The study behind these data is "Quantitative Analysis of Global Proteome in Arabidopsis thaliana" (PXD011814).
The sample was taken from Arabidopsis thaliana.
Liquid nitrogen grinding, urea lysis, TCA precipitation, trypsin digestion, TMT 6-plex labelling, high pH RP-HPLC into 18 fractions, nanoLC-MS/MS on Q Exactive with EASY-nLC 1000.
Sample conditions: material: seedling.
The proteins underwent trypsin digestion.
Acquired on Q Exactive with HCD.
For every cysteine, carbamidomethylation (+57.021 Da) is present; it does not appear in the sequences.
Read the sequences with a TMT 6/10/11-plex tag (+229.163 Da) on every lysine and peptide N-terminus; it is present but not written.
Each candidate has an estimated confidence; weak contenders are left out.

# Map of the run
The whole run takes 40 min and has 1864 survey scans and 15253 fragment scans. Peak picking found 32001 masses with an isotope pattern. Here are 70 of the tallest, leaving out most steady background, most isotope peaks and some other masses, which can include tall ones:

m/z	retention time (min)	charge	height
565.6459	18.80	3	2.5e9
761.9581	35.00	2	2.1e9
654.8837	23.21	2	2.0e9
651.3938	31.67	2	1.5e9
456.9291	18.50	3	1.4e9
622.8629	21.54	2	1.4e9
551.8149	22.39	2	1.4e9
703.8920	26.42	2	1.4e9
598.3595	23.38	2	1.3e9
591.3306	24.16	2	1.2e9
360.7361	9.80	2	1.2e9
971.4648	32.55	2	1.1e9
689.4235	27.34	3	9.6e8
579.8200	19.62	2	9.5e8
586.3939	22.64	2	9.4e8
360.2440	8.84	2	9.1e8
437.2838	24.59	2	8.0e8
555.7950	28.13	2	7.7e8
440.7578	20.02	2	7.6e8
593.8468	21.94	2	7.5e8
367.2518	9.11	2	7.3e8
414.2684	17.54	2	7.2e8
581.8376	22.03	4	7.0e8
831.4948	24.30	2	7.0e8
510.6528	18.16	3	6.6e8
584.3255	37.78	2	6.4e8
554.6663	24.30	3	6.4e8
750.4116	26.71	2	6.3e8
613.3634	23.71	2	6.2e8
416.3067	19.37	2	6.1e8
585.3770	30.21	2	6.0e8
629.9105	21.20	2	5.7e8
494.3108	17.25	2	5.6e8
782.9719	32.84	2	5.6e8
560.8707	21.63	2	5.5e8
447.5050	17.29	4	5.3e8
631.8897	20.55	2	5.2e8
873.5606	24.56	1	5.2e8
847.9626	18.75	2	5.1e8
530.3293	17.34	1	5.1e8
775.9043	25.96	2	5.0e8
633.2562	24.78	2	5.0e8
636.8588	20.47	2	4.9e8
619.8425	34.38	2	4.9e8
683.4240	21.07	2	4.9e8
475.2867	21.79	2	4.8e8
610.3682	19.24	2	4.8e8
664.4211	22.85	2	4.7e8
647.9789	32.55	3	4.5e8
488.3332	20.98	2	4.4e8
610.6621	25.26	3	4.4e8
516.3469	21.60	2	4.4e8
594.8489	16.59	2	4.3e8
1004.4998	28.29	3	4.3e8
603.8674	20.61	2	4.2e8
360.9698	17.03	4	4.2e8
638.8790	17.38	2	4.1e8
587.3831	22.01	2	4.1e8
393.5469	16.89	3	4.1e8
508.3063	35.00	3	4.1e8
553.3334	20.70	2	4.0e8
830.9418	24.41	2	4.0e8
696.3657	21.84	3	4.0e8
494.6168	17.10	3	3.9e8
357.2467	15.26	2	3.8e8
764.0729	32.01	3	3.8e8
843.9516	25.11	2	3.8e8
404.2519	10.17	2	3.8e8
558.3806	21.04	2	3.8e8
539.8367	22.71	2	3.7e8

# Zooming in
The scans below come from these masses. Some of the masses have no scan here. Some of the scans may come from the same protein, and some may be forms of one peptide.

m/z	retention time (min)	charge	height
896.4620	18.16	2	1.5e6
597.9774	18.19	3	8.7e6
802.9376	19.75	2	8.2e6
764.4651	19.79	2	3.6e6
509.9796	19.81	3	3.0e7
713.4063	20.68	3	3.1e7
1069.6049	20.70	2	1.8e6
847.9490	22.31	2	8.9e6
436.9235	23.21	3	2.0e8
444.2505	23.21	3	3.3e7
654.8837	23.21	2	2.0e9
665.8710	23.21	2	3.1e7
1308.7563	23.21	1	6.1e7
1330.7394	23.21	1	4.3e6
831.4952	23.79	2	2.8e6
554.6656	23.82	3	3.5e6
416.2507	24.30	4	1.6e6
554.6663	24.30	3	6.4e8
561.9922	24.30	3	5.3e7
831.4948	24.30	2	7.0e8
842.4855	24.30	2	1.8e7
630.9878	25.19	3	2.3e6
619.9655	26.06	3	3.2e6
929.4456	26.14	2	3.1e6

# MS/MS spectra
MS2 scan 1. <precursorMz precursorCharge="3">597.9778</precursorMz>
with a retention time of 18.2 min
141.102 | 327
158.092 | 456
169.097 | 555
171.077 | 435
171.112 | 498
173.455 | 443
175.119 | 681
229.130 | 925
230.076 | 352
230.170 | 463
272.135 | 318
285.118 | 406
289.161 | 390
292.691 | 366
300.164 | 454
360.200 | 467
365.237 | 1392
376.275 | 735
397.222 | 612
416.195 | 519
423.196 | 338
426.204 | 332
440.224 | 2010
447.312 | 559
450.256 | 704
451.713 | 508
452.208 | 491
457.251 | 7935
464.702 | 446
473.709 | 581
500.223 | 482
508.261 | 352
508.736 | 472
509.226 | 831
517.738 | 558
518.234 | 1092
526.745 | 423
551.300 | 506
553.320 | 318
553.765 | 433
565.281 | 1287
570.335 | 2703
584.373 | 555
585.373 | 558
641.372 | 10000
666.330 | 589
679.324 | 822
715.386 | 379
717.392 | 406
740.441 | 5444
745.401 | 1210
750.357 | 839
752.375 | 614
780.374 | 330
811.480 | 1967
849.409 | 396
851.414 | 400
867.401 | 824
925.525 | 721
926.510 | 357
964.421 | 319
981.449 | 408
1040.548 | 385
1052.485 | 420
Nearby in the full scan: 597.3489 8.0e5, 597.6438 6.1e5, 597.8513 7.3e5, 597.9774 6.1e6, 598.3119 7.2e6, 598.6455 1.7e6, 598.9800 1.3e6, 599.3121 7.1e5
Annotation:
175.119 → y1
289.161 → y3
360.200 → y4
457.251 → y5
229.130 → y5++
570.335 → y6
641.372 → y7
740.441 → y8
811.480 → y9
925.525 → y10
1040.548 → y11
752.375 → b6
867.401 → b7
981.449 → b8
1052.485 → b9
158.092 → y1-NH3
272.135 → y3-NH3
440.224 → y5-NH3
964.421 → b8-NH3
141.102 → int. PA-CO
169.097 → int. PA
171.112 → int. AV
230.076 → int. DN
230.170 → intact tag
Possible identities:
- GGSTGYDNAVALPAGGR (confidence 0.99)
Source protein: Oxygen-evolving enhancer protein 1-1, chloroplastic (PSBO1, P23321) (or a close relative)

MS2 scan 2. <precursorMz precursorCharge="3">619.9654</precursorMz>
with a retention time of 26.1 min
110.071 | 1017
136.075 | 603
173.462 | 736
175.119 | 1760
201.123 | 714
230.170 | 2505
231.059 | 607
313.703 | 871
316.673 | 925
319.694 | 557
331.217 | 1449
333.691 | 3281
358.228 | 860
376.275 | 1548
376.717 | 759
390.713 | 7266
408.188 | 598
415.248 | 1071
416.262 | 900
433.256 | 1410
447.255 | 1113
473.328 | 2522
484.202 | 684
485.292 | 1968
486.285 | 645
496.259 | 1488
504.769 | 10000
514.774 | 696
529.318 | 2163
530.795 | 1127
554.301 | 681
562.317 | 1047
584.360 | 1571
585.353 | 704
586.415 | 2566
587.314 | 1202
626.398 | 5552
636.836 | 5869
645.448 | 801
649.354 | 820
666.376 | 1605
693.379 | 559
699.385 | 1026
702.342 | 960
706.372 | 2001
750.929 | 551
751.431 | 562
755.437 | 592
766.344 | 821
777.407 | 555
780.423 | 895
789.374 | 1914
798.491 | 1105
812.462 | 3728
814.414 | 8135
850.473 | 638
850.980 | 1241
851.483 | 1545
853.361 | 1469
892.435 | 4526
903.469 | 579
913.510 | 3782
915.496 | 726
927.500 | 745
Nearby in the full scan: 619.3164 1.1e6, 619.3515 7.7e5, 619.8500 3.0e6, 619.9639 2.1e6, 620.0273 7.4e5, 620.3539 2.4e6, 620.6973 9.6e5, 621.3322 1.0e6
Annotation:
175.119 → y1
766.344 → y6
853.361 → y7
415.248 → b2
562.317 → b3
649.354 → b4
706.372 → b5
777.407 → b6
892.435 → b7
587.314 → y5-CH4SO
702.342 → y6-CH4SO
789.374 → y7-CH4SO
230.170 → intact tag
Possible identities:
- ANFSGADLSDTLM(+15.99)DR (confidence 0.90)
Source protein: Thylakoid lumenal protein TL20.3, chloroplastic (TL20.3, Q8H1Q1)

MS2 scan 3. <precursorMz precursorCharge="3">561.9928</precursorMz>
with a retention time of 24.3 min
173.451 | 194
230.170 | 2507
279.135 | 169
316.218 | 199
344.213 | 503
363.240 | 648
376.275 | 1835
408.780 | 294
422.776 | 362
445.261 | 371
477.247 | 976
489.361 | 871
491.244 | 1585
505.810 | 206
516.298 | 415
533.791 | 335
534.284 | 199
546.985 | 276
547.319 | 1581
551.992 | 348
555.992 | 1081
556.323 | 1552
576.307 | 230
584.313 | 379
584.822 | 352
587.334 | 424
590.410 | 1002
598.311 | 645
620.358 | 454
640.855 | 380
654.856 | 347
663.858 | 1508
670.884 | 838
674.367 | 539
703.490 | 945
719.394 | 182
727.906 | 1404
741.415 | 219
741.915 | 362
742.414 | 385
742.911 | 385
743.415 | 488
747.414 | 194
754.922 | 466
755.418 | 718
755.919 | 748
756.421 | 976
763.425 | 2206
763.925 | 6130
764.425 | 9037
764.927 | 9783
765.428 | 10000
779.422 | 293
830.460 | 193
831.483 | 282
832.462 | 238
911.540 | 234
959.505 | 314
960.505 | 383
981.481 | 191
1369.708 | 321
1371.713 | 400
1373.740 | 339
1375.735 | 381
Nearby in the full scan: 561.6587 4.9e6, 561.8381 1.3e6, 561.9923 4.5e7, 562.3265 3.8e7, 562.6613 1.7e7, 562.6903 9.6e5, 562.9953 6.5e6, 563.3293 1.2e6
Annotation:
376.275 → y1
489.361 → y2
590.410 → y3
703.490 → y4
911.540 → y6
505.810 → y7++
620.358 → y10++
670.884 → y11++
344.213 → b1
445.261 → b2
516.298 → b3
587.334 → b4
674.367 → b5
830.460 → b7
981.481 → b8
755.418 → b6-H2O
316.218 → a1
555.992 → prec-H2O+++
556.323 → prec-NH3+++
230.170 → intact tag
Possible identities:
- NTAASVGEITLK with a sodium ion in place of a proton (+21.982 Da) (unlocalised) (confidence 0.90)
Source protein: Oxygen-evolving enhancer protein 1-1, chloroplastic (PSBO1, P23321) (or a close relative)

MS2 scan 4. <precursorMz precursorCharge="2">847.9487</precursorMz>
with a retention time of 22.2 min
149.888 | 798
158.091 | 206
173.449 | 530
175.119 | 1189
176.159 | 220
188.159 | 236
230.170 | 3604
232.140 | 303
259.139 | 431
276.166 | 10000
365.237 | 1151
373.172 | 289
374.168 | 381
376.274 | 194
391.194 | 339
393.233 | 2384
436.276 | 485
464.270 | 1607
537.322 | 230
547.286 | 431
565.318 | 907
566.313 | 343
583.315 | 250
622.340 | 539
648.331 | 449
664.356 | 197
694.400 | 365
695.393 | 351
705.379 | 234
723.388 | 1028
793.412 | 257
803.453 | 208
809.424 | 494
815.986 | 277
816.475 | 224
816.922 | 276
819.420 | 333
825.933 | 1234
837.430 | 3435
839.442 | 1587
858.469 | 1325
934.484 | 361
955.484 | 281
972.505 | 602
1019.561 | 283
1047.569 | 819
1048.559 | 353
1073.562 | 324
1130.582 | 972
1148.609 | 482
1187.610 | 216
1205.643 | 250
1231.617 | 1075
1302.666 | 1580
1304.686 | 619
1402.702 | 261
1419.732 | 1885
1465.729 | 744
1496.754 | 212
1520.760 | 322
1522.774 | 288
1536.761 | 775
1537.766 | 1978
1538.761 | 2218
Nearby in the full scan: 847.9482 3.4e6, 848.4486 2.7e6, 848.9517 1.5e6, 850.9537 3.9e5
Annotation:
175.119 → y1
276.166 → y2
391.194 → y3
547.286 → y5
648.331 → y6
858.469 → y8
972.505 → y9
1073.562 → y10
1130.582 → y11
1231.617 → y12
1302.666 → y13
393.233 → b1
464.270 → b2
565.318 → b3
622.340 → b4
723.388 → b5
837.430 → b6
934.484 → b7
1047.569 → b8
1148.609 → b9
1205.643 → b10
1419.732 → b12
158.091 → y1-NH3
259.139 → y2-NH3
374.168 → y3-NH3
955.484 → y9-NH3
705.379 → b5-H2O
819.420 → b6-H2O
1402.702 → b12-NH3
365.237 → a1
436.276 → a2
537.322 → a3
695.393 → a5
839.442 → prec-NH3++
373.172 → int. TGVD
230.170 → intact tag
Possible identities:
- YATGTNPLTGVDTR (confidence 0.99)
Source protein: Thylakoid lumenal protein TL20.3, chloroplastic (TL20.3, Q8H1Q1)

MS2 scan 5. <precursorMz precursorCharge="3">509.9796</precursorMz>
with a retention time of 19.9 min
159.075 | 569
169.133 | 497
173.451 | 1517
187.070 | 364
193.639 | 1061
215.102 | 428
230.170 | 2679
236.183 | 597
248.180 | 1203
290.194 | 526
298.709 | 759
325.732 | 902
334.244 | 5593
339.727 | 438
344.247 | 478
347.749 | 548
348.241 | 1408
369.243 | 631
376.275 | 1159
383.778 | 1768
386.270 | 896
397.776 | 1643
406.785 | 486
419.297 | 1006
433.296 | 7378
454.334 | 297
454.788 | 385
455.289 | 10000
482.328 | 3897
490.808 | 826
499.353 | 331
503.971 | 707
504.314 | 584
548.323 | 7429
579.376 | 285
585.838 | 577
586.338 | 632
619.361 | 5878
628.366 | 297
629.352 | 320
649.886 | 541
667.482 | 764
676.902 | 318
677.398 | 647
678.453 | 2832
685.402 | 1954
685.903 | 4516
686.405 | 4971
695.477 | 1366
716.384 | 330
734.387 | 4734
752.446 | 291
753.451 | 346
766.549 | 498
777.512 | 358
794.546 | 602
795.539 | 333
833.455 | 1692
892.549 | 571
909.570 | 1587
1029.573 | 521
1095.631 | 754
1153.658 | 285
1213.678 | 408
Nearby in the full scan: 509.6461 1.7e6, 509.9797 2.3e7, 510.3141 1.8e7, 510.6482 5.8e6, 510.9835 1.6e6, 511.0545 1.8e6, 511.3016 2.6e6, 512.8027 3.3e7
Annotation:
376.275 → y1
433.296 → y2
548.323 → y3
619.361 → y4
734.387 → y5
833.455 → y6
1029.573 → y8
386.270 → b1
193.639 → b1++
499.353 → b2
298.709 → b3++
695.477 → b4
348.241 → b4++
794.546 → b5
397.776 → b5++
909.570 → b6
455.289 → b6++
490.808 → b7++
1095.631 → b8
482.328 → b2-NH3
579.376 → b3-NH3
290.194 → b3-NH3++
678.453 → b4-NH3
339.727 → b4-NH3++
777.512 → b5-NH3
892.549 → b6-NH3
667.482 → a4
766.549 → a5
503.971 → prec-H2O+++
159.075 → int. DA-CO
187.070 → int. DA
215.102 → int. VD
230.170 → intact tag
Possible identities:
- RLPVVDADGK (confidence 0.99)
Source protein: CBS domain-containing protein CBSX2, chloroplastic (CBSX2, Q9C5D0)

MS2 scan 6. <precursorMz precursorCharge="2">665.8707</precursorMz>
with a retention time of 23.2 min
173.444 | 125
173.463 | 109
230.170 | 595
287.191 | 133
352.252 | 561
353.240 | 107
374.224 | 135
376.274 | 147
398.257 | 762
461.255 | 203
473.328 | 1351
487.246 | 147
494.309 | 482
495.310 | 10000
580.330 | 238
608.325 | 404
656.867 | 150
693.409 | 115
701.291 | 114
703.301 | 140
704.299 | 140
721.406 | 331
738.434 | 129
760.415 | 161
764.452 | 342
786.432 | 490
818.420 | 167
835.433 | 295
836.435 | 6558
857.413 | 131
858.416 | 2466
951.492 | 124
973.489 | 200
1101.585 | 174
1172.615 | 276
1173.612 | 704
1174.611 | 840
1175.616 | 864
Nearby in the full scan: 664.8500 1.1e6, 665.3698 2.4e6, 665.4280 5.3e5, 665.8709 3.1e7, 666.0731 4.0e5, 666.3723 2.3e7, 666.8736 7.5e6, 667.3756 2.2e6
Annotation:
376.274 → y1
473.328 → y2
287.191 → b1
374.224 → b2
461.255 → b3
608.325 → b4
721.406 → b5
858.416 → b6
580.330 → a4
693.409 → a5
656.867 → prec-H2O++
230.170 → intact tag
Possible identities:
- GSSFLDPK with a sodium ion in place of a proton (+21.982 Da); the site is not settled (confidence 0.90)
Source protein: Oxygen-evolving enhancer protein 1-1, chloroplastic (PSBO1, P23321) (or a close relative)

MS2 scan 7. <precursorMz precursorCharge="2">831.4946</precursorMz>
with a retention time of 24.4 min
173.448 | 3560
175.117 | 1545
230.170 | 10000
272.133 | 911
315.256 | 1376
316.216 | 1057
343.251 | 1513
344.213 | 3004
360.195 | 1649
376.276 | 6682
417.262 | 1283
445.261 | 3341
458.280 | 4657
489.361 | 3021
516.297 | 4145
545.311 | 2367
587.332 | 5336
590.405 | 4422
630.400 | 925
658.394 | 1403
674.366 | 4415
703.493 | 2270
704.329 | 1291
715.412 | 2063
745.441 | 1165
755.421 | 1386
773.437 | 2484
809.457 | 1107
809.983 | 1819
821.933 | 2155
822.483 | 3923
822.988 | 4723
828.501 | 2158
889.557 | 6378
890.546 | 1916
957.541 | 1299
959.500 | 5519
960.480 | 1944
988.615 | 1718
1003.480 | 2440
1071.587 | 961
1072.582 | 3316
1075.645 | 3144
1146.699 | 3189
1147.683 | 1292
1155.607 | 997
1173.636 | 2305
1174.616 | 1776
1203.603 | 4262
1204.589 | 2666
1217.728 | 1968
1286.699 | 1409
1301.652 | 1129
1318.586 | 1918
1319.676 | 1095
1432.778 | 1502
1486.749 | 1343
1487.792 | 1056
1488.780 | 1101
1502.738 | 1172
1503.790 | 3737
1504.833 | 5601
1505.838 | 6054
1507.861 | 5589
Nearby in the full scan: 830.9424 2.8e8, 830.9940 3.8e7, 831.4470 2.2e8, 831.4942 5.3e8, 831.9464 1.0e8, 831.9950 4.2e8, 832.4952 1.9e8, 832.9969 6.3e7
Relative to scan 3, this peptide measures about 21.98 Da lighter. The peaks in common include that scan's b2, b3, b4, b5, y1, y2, y3 and y4. Shifted by that mass: that scan's b8 to 959.500, y6 to 889.557.
Annotation:
376.276 → y1
489.361 → y2
590.405 → y3
703.493 → y4
889.557 → y6
988.615 → y7
1075.645 → y8
1146.699 → y9
1217.728 → y10
344.213 → b1
445.261 → b2
516.297 → b3
587.332 → b4
674.366 → b5
773.437 → b6
959.500 → b8
1072.582 → b9
1173.636 → b10
1286.699 → b11
755.421 → b6-H2O
1155.607 → b10-H2O
316.216 → a1
417.262 → a2
745.441 → a6
822.483 → prec-H2O++
822.988 → prec-NH3++
230.170 → intact tag
Possible identities:
- NTAASVGEITLK (confidence 0.99)
Source protein: Oxygen-evolving enhancer protein 1-1, chloroplastic (PSBO1, P23321) (or a close relative)
Probable co-eluting peptide: LDSIGLENTEANR/2 at m/z 830.94, with y1 175.117, b2 458.280, b3 545.311, b4 658.394, y6 704.329, b6 828.501, b7 957.541, y9 1003.480, b8 1071.587, y11 1203.603, b12 1486.749

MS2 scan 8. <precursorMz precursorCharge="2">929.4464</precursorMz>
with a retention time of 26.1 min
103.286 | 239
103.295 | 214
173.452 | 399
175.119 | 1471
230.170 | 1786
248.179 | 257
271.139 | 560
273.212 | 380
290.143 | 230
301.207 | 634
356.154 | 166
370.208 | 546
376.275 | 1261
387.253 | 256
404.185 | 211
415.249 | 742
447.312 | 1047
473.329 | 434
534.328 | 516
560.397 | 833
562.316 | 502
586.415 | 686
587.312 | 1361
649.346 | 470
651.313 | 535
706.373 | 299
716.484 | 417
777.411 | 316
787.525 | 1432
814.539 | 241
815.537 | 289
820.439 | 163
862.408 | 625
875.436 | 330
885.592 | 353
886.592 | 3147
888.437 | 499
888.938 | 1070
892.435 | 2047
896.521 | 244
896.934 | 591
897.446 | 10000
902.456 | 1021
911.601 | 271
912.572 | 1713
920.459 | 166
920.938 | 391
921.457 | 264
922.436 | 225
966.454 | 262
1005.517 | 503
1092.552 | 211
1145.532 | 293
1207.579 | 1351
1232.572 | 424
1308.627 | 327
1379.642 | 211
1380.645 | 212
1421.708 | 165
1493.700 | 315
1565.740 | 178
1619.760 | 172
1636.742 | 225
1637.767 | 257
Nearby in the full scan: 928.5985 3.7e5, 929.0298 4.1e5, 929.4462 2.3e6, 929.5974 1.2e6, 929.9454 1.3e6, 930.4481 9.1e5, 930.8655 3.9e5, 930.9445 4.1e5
Same neutral mass as scan 2, at another charge and at about the same time. Shared peaks include scan 2's b2, b3, b4, b5, b6, b7 and y1.
Annotation:
175.119 → y1
290.143 → y2
651.313 → y5
966.454 → y8
301.207 → b1
415.249 → b2
562.316 → b3
649.346 → b4
706.373 → b5
777.411 → b6
892.435 → b7
1005.517 → b8
1092.552 → b9
1207.579 → b10
1308.627 → b11
1421.708 → b12
587.312 → y5-CH4SO
902.456 → y8-CH4SO
1232.572 → y12-CH4SO
1379.642 → y13-CH4SO
273.212 → a1
387.253 → a2
534.328 → a3
897.446 → prec-CH4SO++
920.938 → prec-NH3++
230.170 → intact tag
1380.645 → y13-CH4SO isotope
Possible identities:
- ANFSGADLSDTLM(+15.99)DR (confidence 0.99)
Source protein: Thylakoid lumenal protein TL20.3, chloroplastic (TL20.3, Q8H1Q1)

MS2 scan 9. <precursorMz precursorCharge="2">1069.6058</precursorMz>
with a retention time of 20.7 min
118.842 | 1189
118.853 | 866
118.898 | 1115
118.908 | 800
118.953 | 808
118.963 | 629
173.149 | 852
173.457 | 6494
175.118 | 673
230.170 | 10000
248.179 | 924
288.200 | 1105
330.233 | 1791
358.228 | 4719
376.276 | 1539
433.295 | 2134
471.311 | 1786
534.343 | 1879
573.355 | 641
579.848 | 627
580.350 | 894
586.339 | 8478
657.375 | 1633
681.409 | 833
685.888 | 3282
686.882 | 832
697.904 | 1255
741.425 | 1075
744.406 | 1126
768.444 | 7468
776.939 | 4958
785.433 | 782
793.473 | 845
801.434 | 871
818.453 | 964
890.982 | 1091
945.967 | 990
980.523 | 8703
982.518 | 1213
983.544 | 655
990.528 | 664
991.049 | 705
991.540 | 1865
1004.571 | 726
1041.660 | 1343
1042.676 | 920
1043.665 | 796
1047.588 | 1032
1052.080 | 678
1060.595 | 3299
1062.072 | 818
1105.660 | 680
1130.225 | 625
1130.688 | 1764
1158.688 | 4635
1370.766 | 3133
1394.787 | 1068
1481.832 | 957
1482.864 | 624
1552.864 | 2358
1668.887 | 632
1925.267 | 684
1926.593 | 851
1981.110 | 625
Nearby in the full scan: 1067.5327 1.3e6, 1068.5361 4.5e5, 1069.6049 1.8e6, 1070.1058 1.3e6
Annotation:
376.276 → y1
433.295 → y2
534.343 → y3
681.409 → y4
768.444 → y5
980.523 → y7
1394.787 → y9
697.904 → y9++
1481.832 → y10
741.425 → y10++
1552.864 → y11
776.939 → y11++
358.228 → b1
471.311 → b2
586.339 → b3
657.375 → b4
744.406 → b5
801.434 → b6
1158.688 → b7
579.848 → b7++
1370.766 → b9
685.888 → b9++
330.233 → a1
1130.688 → a7
1060.595 → prec-H2O++
573.355 → int. ASGK
230.170 → intact tag
580.350 → b7++ isotope
Possible identities:
- QLDASGKPDSFTGK (confidence 0.99)
Source protein: Oxygen-evolving enhancer protein 1-1, chloroplastic (PSBO1, P23321)

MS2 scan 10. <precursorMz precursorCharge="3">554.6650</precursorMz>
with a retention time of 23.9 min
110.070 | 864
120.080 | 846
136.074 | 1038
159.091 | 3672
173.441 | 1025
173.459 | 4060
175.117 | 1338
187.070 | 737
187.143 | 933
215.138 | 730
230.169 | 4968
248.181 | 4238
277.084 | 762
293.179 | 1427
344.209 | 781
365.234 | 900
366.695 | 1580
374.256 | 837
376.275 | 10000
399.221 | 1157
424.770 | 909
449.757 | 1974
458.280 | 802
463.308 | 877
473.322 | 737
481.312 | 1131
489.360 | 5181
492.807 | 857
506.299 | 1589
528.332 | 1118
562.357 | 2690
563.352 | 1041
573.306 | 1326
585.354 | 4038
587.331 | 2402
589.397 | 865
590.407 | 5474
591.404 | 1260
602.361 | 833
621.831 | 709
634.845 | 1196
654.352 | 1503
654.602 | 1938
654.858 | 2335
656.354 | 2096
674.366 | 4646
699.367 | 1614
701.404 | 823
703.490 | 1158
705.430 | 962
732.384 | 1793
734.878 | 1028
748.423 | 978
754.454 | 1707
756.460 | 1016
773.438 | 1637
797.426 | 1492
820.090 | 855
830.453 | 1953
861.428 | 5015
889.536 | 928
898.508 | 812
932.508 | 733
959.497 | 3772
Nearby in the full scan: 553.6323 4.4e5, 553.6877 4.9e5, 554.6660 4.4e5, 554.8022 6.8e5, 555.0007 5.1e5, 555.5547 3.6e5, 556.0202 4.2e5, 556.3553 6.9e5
Same neutral mass as scan 7, in a different charge state and at about the same time. Shared peaks include scan 7's b4, b5, b6, b8, y1, y2, y3 and y4.
Annotation:
376.275 → y1
489.360 → y2
590.407 → y3
703.490 → y4
344.209 → b1
587.331 → b4
674.366 → b5
773.438 → b6
830.453 → b7
959.497 → b8
656.354 → b5-H2O
399.221 → int. VGEI
230.169 → intact tag
Possible identities:
- NTAASVGEITLK (confidence 0.99)
Source protein: Oxygen-evolving enhancer protein 1-1, chloroplastic (PSBO1, P23321) (or a close relative)

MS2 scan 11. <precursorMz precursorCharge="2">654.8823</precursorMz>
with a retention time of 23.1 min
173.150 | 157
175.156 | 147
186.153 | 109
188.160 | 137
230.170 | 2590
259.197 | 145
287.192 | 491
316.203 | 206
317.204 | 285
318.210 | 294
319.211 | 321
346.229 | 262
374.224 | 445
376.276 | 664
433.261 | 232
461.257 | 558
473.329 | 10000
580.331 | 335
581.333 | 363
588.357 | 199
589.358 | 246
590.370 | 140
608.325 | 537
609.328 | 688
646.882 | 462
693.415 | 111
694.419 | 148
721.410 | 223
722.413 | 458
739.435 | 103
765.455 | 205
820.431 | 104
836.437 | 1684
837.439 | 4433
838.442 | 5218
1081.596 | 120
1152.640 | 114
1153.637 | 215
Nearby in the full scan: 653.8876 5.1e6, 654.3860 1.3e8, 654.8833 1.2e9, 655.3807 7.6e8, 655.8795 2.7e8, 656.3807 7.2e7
Relative to scan 6, the neutral mass is about 21.98 Da lighter. The peaks in common include that scan's b1, b2, b3, b4, b5, y1 and y2. Shifted by that mass: scan 6's b6 to 836.437.
Annotation:
376.276 → y1
473.329 → y2
588.357 → y3
287.192 → b1
374.224 → b2
461.257 → b3
608.325 → b4
721.410 → b5
836.437 → b6
259.197 → a1
346.229 → a2
433.261 → a3
580.331 → a4
693.415 → a5
230.170 → intact tag
Possible identities:
- GSSFLDPK (confidence 0.99)
Source protein: Oxygen-evolving enhancer protein 1-1, chloroplastic (PSBO1, P23321) (or a close relative)

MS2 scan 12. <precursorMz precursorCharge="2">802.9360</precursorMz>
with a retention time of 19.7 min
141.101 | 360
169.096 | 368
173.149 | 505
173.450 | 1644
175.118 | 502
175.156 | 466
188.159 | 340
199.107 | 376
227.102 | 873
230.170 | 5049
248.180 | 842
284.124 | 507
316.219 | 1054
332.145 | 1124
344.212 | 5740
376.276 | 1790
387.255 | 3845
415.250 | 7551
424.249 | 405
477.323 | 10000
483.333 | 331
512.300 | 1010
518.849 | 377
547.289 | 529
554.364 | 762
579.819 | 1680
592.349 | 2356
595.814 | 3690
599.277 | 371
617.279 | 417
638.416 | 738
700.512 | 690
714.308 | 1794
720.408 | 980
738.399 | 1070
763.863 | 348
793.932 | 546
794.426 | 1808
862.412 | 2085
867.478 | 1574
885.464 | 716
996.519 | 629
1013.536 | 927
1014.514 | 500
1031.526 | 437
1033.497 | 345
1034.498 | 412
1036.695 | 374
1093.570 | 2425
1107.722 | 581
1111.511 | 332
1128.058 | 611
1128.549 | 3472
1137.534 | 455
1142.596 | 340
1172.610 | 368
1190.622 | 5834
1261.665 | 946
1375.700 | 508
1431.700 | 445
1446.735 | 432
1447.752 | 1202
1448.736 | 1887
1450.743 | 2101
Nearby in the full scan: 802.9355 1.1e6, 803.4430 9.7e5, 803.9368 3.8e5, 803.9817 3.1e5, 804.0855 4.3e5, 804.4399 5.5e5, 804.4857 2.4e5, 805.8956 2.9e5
Annotation:
376.276 → y1
477.323 → y2
592.349 → y3
720.408 → y4
867.478 → y5
996.519 → y6
1093.570 → y7
547.289 → y7++
1190.622 → y8
595.814 → y8++
1261.665 → y9
344.212 → b1
415.250 → b2
512.300 → b3
738.399 → b5
885.464 → b6
1128.549 → b8
1172.610 → y8-H2O
316.219 → a1
387.255 → a2
793.932 → prec-H2O++
794.426 → prec-NH3++
141.101 → int. AP-CO
169.096 → int. AP
199.107 → int. PE-CO
227.102 → int. PE
599.277 → int. PPEFQ
714.308 → int. PPEFQN(+0.98)
230.170 → intact tag
Possible identities:
- NAPPEFQN(+0.98)TK (confidence 0.99)
Source protein: Oxygen-evolving enhancer protein 1-1, chloroplastic (PSBO1, P23321)

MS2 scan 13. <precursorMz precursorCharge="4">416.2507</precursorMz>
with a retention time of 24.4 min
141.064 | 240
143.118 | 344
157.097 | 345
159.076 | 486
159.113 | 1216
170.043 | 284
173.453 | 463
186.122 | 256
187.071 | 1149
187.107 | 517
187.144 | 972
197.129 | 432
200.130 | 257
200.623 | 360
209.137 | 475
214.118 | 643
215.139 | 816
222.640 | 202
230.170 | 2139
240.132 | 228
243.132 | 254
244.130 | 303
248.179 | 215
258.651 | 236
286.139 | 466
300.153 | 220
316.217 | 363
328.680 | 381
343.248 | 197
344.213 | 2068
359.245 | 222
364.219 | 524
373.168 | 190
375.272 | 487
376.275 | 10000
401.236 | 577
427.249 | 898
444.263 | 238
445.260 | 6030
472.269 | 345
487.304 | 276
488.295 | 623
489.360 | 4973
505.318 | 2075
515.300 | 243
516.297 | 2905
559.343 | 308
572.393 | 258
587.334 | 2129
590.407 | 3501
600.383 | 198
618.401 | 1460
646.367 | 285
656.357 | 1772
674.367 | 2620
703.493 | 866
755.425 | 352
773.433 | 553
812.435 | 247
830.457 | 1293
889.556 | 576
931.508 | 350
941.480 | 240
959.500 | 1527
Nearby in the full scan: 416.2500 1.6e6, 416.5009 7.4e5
Same neutral mass as scan 10, at another charge and at about the same time. Recurring here: scan 10's b5, b6, b7, b8, y1, y2, y3 and y4.
Annotation:
376.275 → y1
489.360 → y2
590.407 → y3
703.493 → y4
889.556 → y6
344.213 → b1
445.260 → b2
516.297 → b3
587.334 → b4
674.367 → b5
773.433 → b6
830.457 → b7
959.500 → b8
359.245 → y1-NH3
572.393 → y3-H2O
343.248 → y4-H2O++
427.249 → b2-H2O
656.357 → b5-H2O
755.425 → b6-H2O
941.480 → b8-H2O
316.217 → a1
559.343 → a4
646.367 → a5
931.508 → a8
141.064 → int. AS-H2O
157.097 → int. VG
159.076 → int. AS
159.113 → int. SV-CO
187.071 → int. GE
187.107 → int. SV
187.144 → int. IT-CO
197.129 → int. IT-H2O
215.139 → int. IT
243.132 → int. EI
244.130 → int. TAA
286.139 → int. VGE
300.153 → int. GEI
230.170 → intact tag
Possible identities:
- NTAASVGEITLK (confidence 0.99)
Source protein: Oxygen-evolving enhancer protein 1-1, chloroplastic (PSBO1, P23321) (or a close relative)

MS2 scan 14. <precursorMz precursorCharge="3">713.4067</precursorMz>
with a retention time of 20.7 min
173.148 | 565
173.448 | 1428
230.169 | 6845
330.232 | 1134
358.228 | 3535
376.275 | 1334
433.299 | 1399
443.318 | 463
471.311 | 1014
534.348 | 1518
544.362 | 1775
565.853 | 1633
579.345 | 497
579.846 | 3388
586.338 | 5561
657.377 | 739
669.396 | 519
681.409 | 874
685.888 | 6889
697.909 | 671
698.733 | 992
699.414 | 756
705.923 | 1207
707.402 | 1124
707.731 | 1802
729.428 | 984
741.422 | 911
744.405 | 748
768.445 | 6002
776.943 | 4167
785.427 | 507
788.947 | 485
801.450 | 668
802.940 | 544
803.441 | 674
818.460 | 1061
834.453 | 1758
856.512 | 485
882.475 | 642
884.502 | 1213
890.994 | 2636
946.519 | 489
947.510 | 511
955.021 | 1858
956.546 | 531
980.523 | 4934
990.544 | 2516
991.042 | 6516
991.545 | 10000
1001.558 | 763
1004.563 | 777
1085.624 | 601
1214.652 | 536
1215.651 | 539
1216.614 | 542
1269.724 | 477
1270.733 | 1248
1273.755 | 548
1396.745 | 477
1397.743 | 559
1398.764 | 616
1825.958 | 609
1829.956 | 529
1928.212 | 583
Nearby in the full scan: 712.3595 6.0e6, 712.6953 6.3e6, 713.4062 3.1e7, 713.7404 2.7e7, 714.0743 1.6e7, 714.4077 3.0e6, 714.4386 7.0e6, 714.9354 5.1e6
Same neutral mass as scan 9, at another charge and at about the same time. Shared peaks include that scan's y2, y3, y4, y5, y7, y9++, y10++ and y11++.
Annotation:
376.275 → y1
433.299 → y2
534.348 → y3
681.409 → y4
768.445 → y5
980.523 → y7
669.396 → y8++
697.909 → y9++
741.422 → y10++
776.943 → y11++
834.453 → y12++
890.994 → y13++
358.228 → b1
471.311 → b2
586.338 → b3
657.377 → b4
744.405 → b5
579.846 → b7++
685.888 → b9++
802.940 → b11++
882.475 → y13-NH3++
330.232 → a1
443.318 → a2
707.402 → prec-H2O+++
707.731 → prec-NH3+++
230.169 → intact tag
803.441 → b11++ isotope
Possible identities:
- QLDASGKPDSFTGK (confidence 0.99)
Source protein: Oxygen-evolving enhancer protein 1-1, chloroplastic (PSBO1, P23321)

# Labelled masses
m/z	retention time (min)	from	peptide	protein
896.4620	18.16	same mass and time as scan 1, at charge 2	GGSTGYDNAVALPAGGR	PSBO1 (or a close relative)
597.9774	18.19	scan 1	GGSTGYDNAVALPAGGR	PSBO1 (or a close relative)
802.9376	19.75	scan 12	NAPPEFQN(+0.98)TK	PSBO1
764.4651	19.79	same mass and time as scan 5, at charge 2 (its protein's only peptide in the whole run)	RLPVVDADGK	CBSX2 (rests on one peptide)
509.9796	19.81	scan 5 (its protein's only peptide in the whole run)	RLPVVDADGK	CBSX2 (rests on one peptide)
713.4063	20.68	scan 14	QLDASGKPDSFTGK	PSBO1
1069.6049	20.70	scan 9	QLDASGKPDSFTGK	PSBO1
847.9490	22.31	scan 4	YATGTNPLTGVDTR	TL20.3
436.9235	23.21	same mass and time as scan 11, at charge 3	GSSFLDPK	PSBO1 (or a close relative)
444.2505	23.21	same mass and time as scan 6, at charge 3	GSSFLDPK with a sodium ion in place of a proton (+21.982 Da); the site is not settled	PSBO1 (or a close relative)
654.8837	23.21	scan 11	GSSFLDPK	PSBO1 (or a close relative)
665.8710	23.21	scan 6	GSSFLDPK, carrying a sodium ion in place of a proton (+21.982 Da) at an undetermined site	PSBO1 (or a close relative)
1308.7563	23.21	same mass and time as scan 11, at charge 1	GSSFLDPK	PSBO1 (or a close relative)
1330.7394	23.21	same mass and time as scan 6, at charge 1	GSSFLDPK and a sodium ion in place of a proton (+21.982 Da), position not fixed by the fragments	PSBO1 (or a close relative)
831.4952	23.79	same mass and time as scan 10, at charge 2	NTAASVGEITLK	PSBO1 (or a close relative)
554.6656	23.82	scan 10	NTAASVGEITLK	PSBO1 (or a close relative)
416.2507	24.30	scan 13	NTAASVGEITLK	PSBO1 (or a close relative)
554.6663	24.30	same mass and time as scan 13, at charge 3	NTAASVGEITLK	PSBO1 (or a close relative)
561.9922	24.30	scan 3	NTAASVGEITLK plus a sodium ion in place of a proton (+21.982 Da), site not determined	PSBO1 (or a close relative)
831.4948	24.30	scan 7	NTAASVGEITLK	PSBO1 (or a close relative)
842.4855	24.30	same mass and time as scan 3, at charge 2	NTAASVGEITLK, carrying a sodium ion in place of a proton (+21.982 Da) at an undetermined site	PSBO1 (or a close relative)
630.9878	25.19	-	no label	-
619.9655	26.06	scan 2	ANFSGADLSDTLM(+15.99)DR	TL20.3
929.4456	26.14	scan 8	ANFSGADLSDTLM(+15.99)DR	TL20.3

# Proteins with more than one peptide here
- Scans 1, 3, 6, 7, 9, 10, 11, 12, 13 and 14: 5 peptides of Oxygen-evolving enhancer protein 1-1, chloroplastic (PSBO1, P23321). These scans cover residues 153-162, 217-230, 238-245, 248-264 and 277-288 of its 332 residues. 3 of the peptides could also come from a close relative.
- Scans 2, 4 and 8: 2 peptides of Thylakoid lumenal protein TL20.3, chloroplastic (TL20.3, Q8H1Q1). These scans cover residues 159-173 and 222-235 of its 280 residues.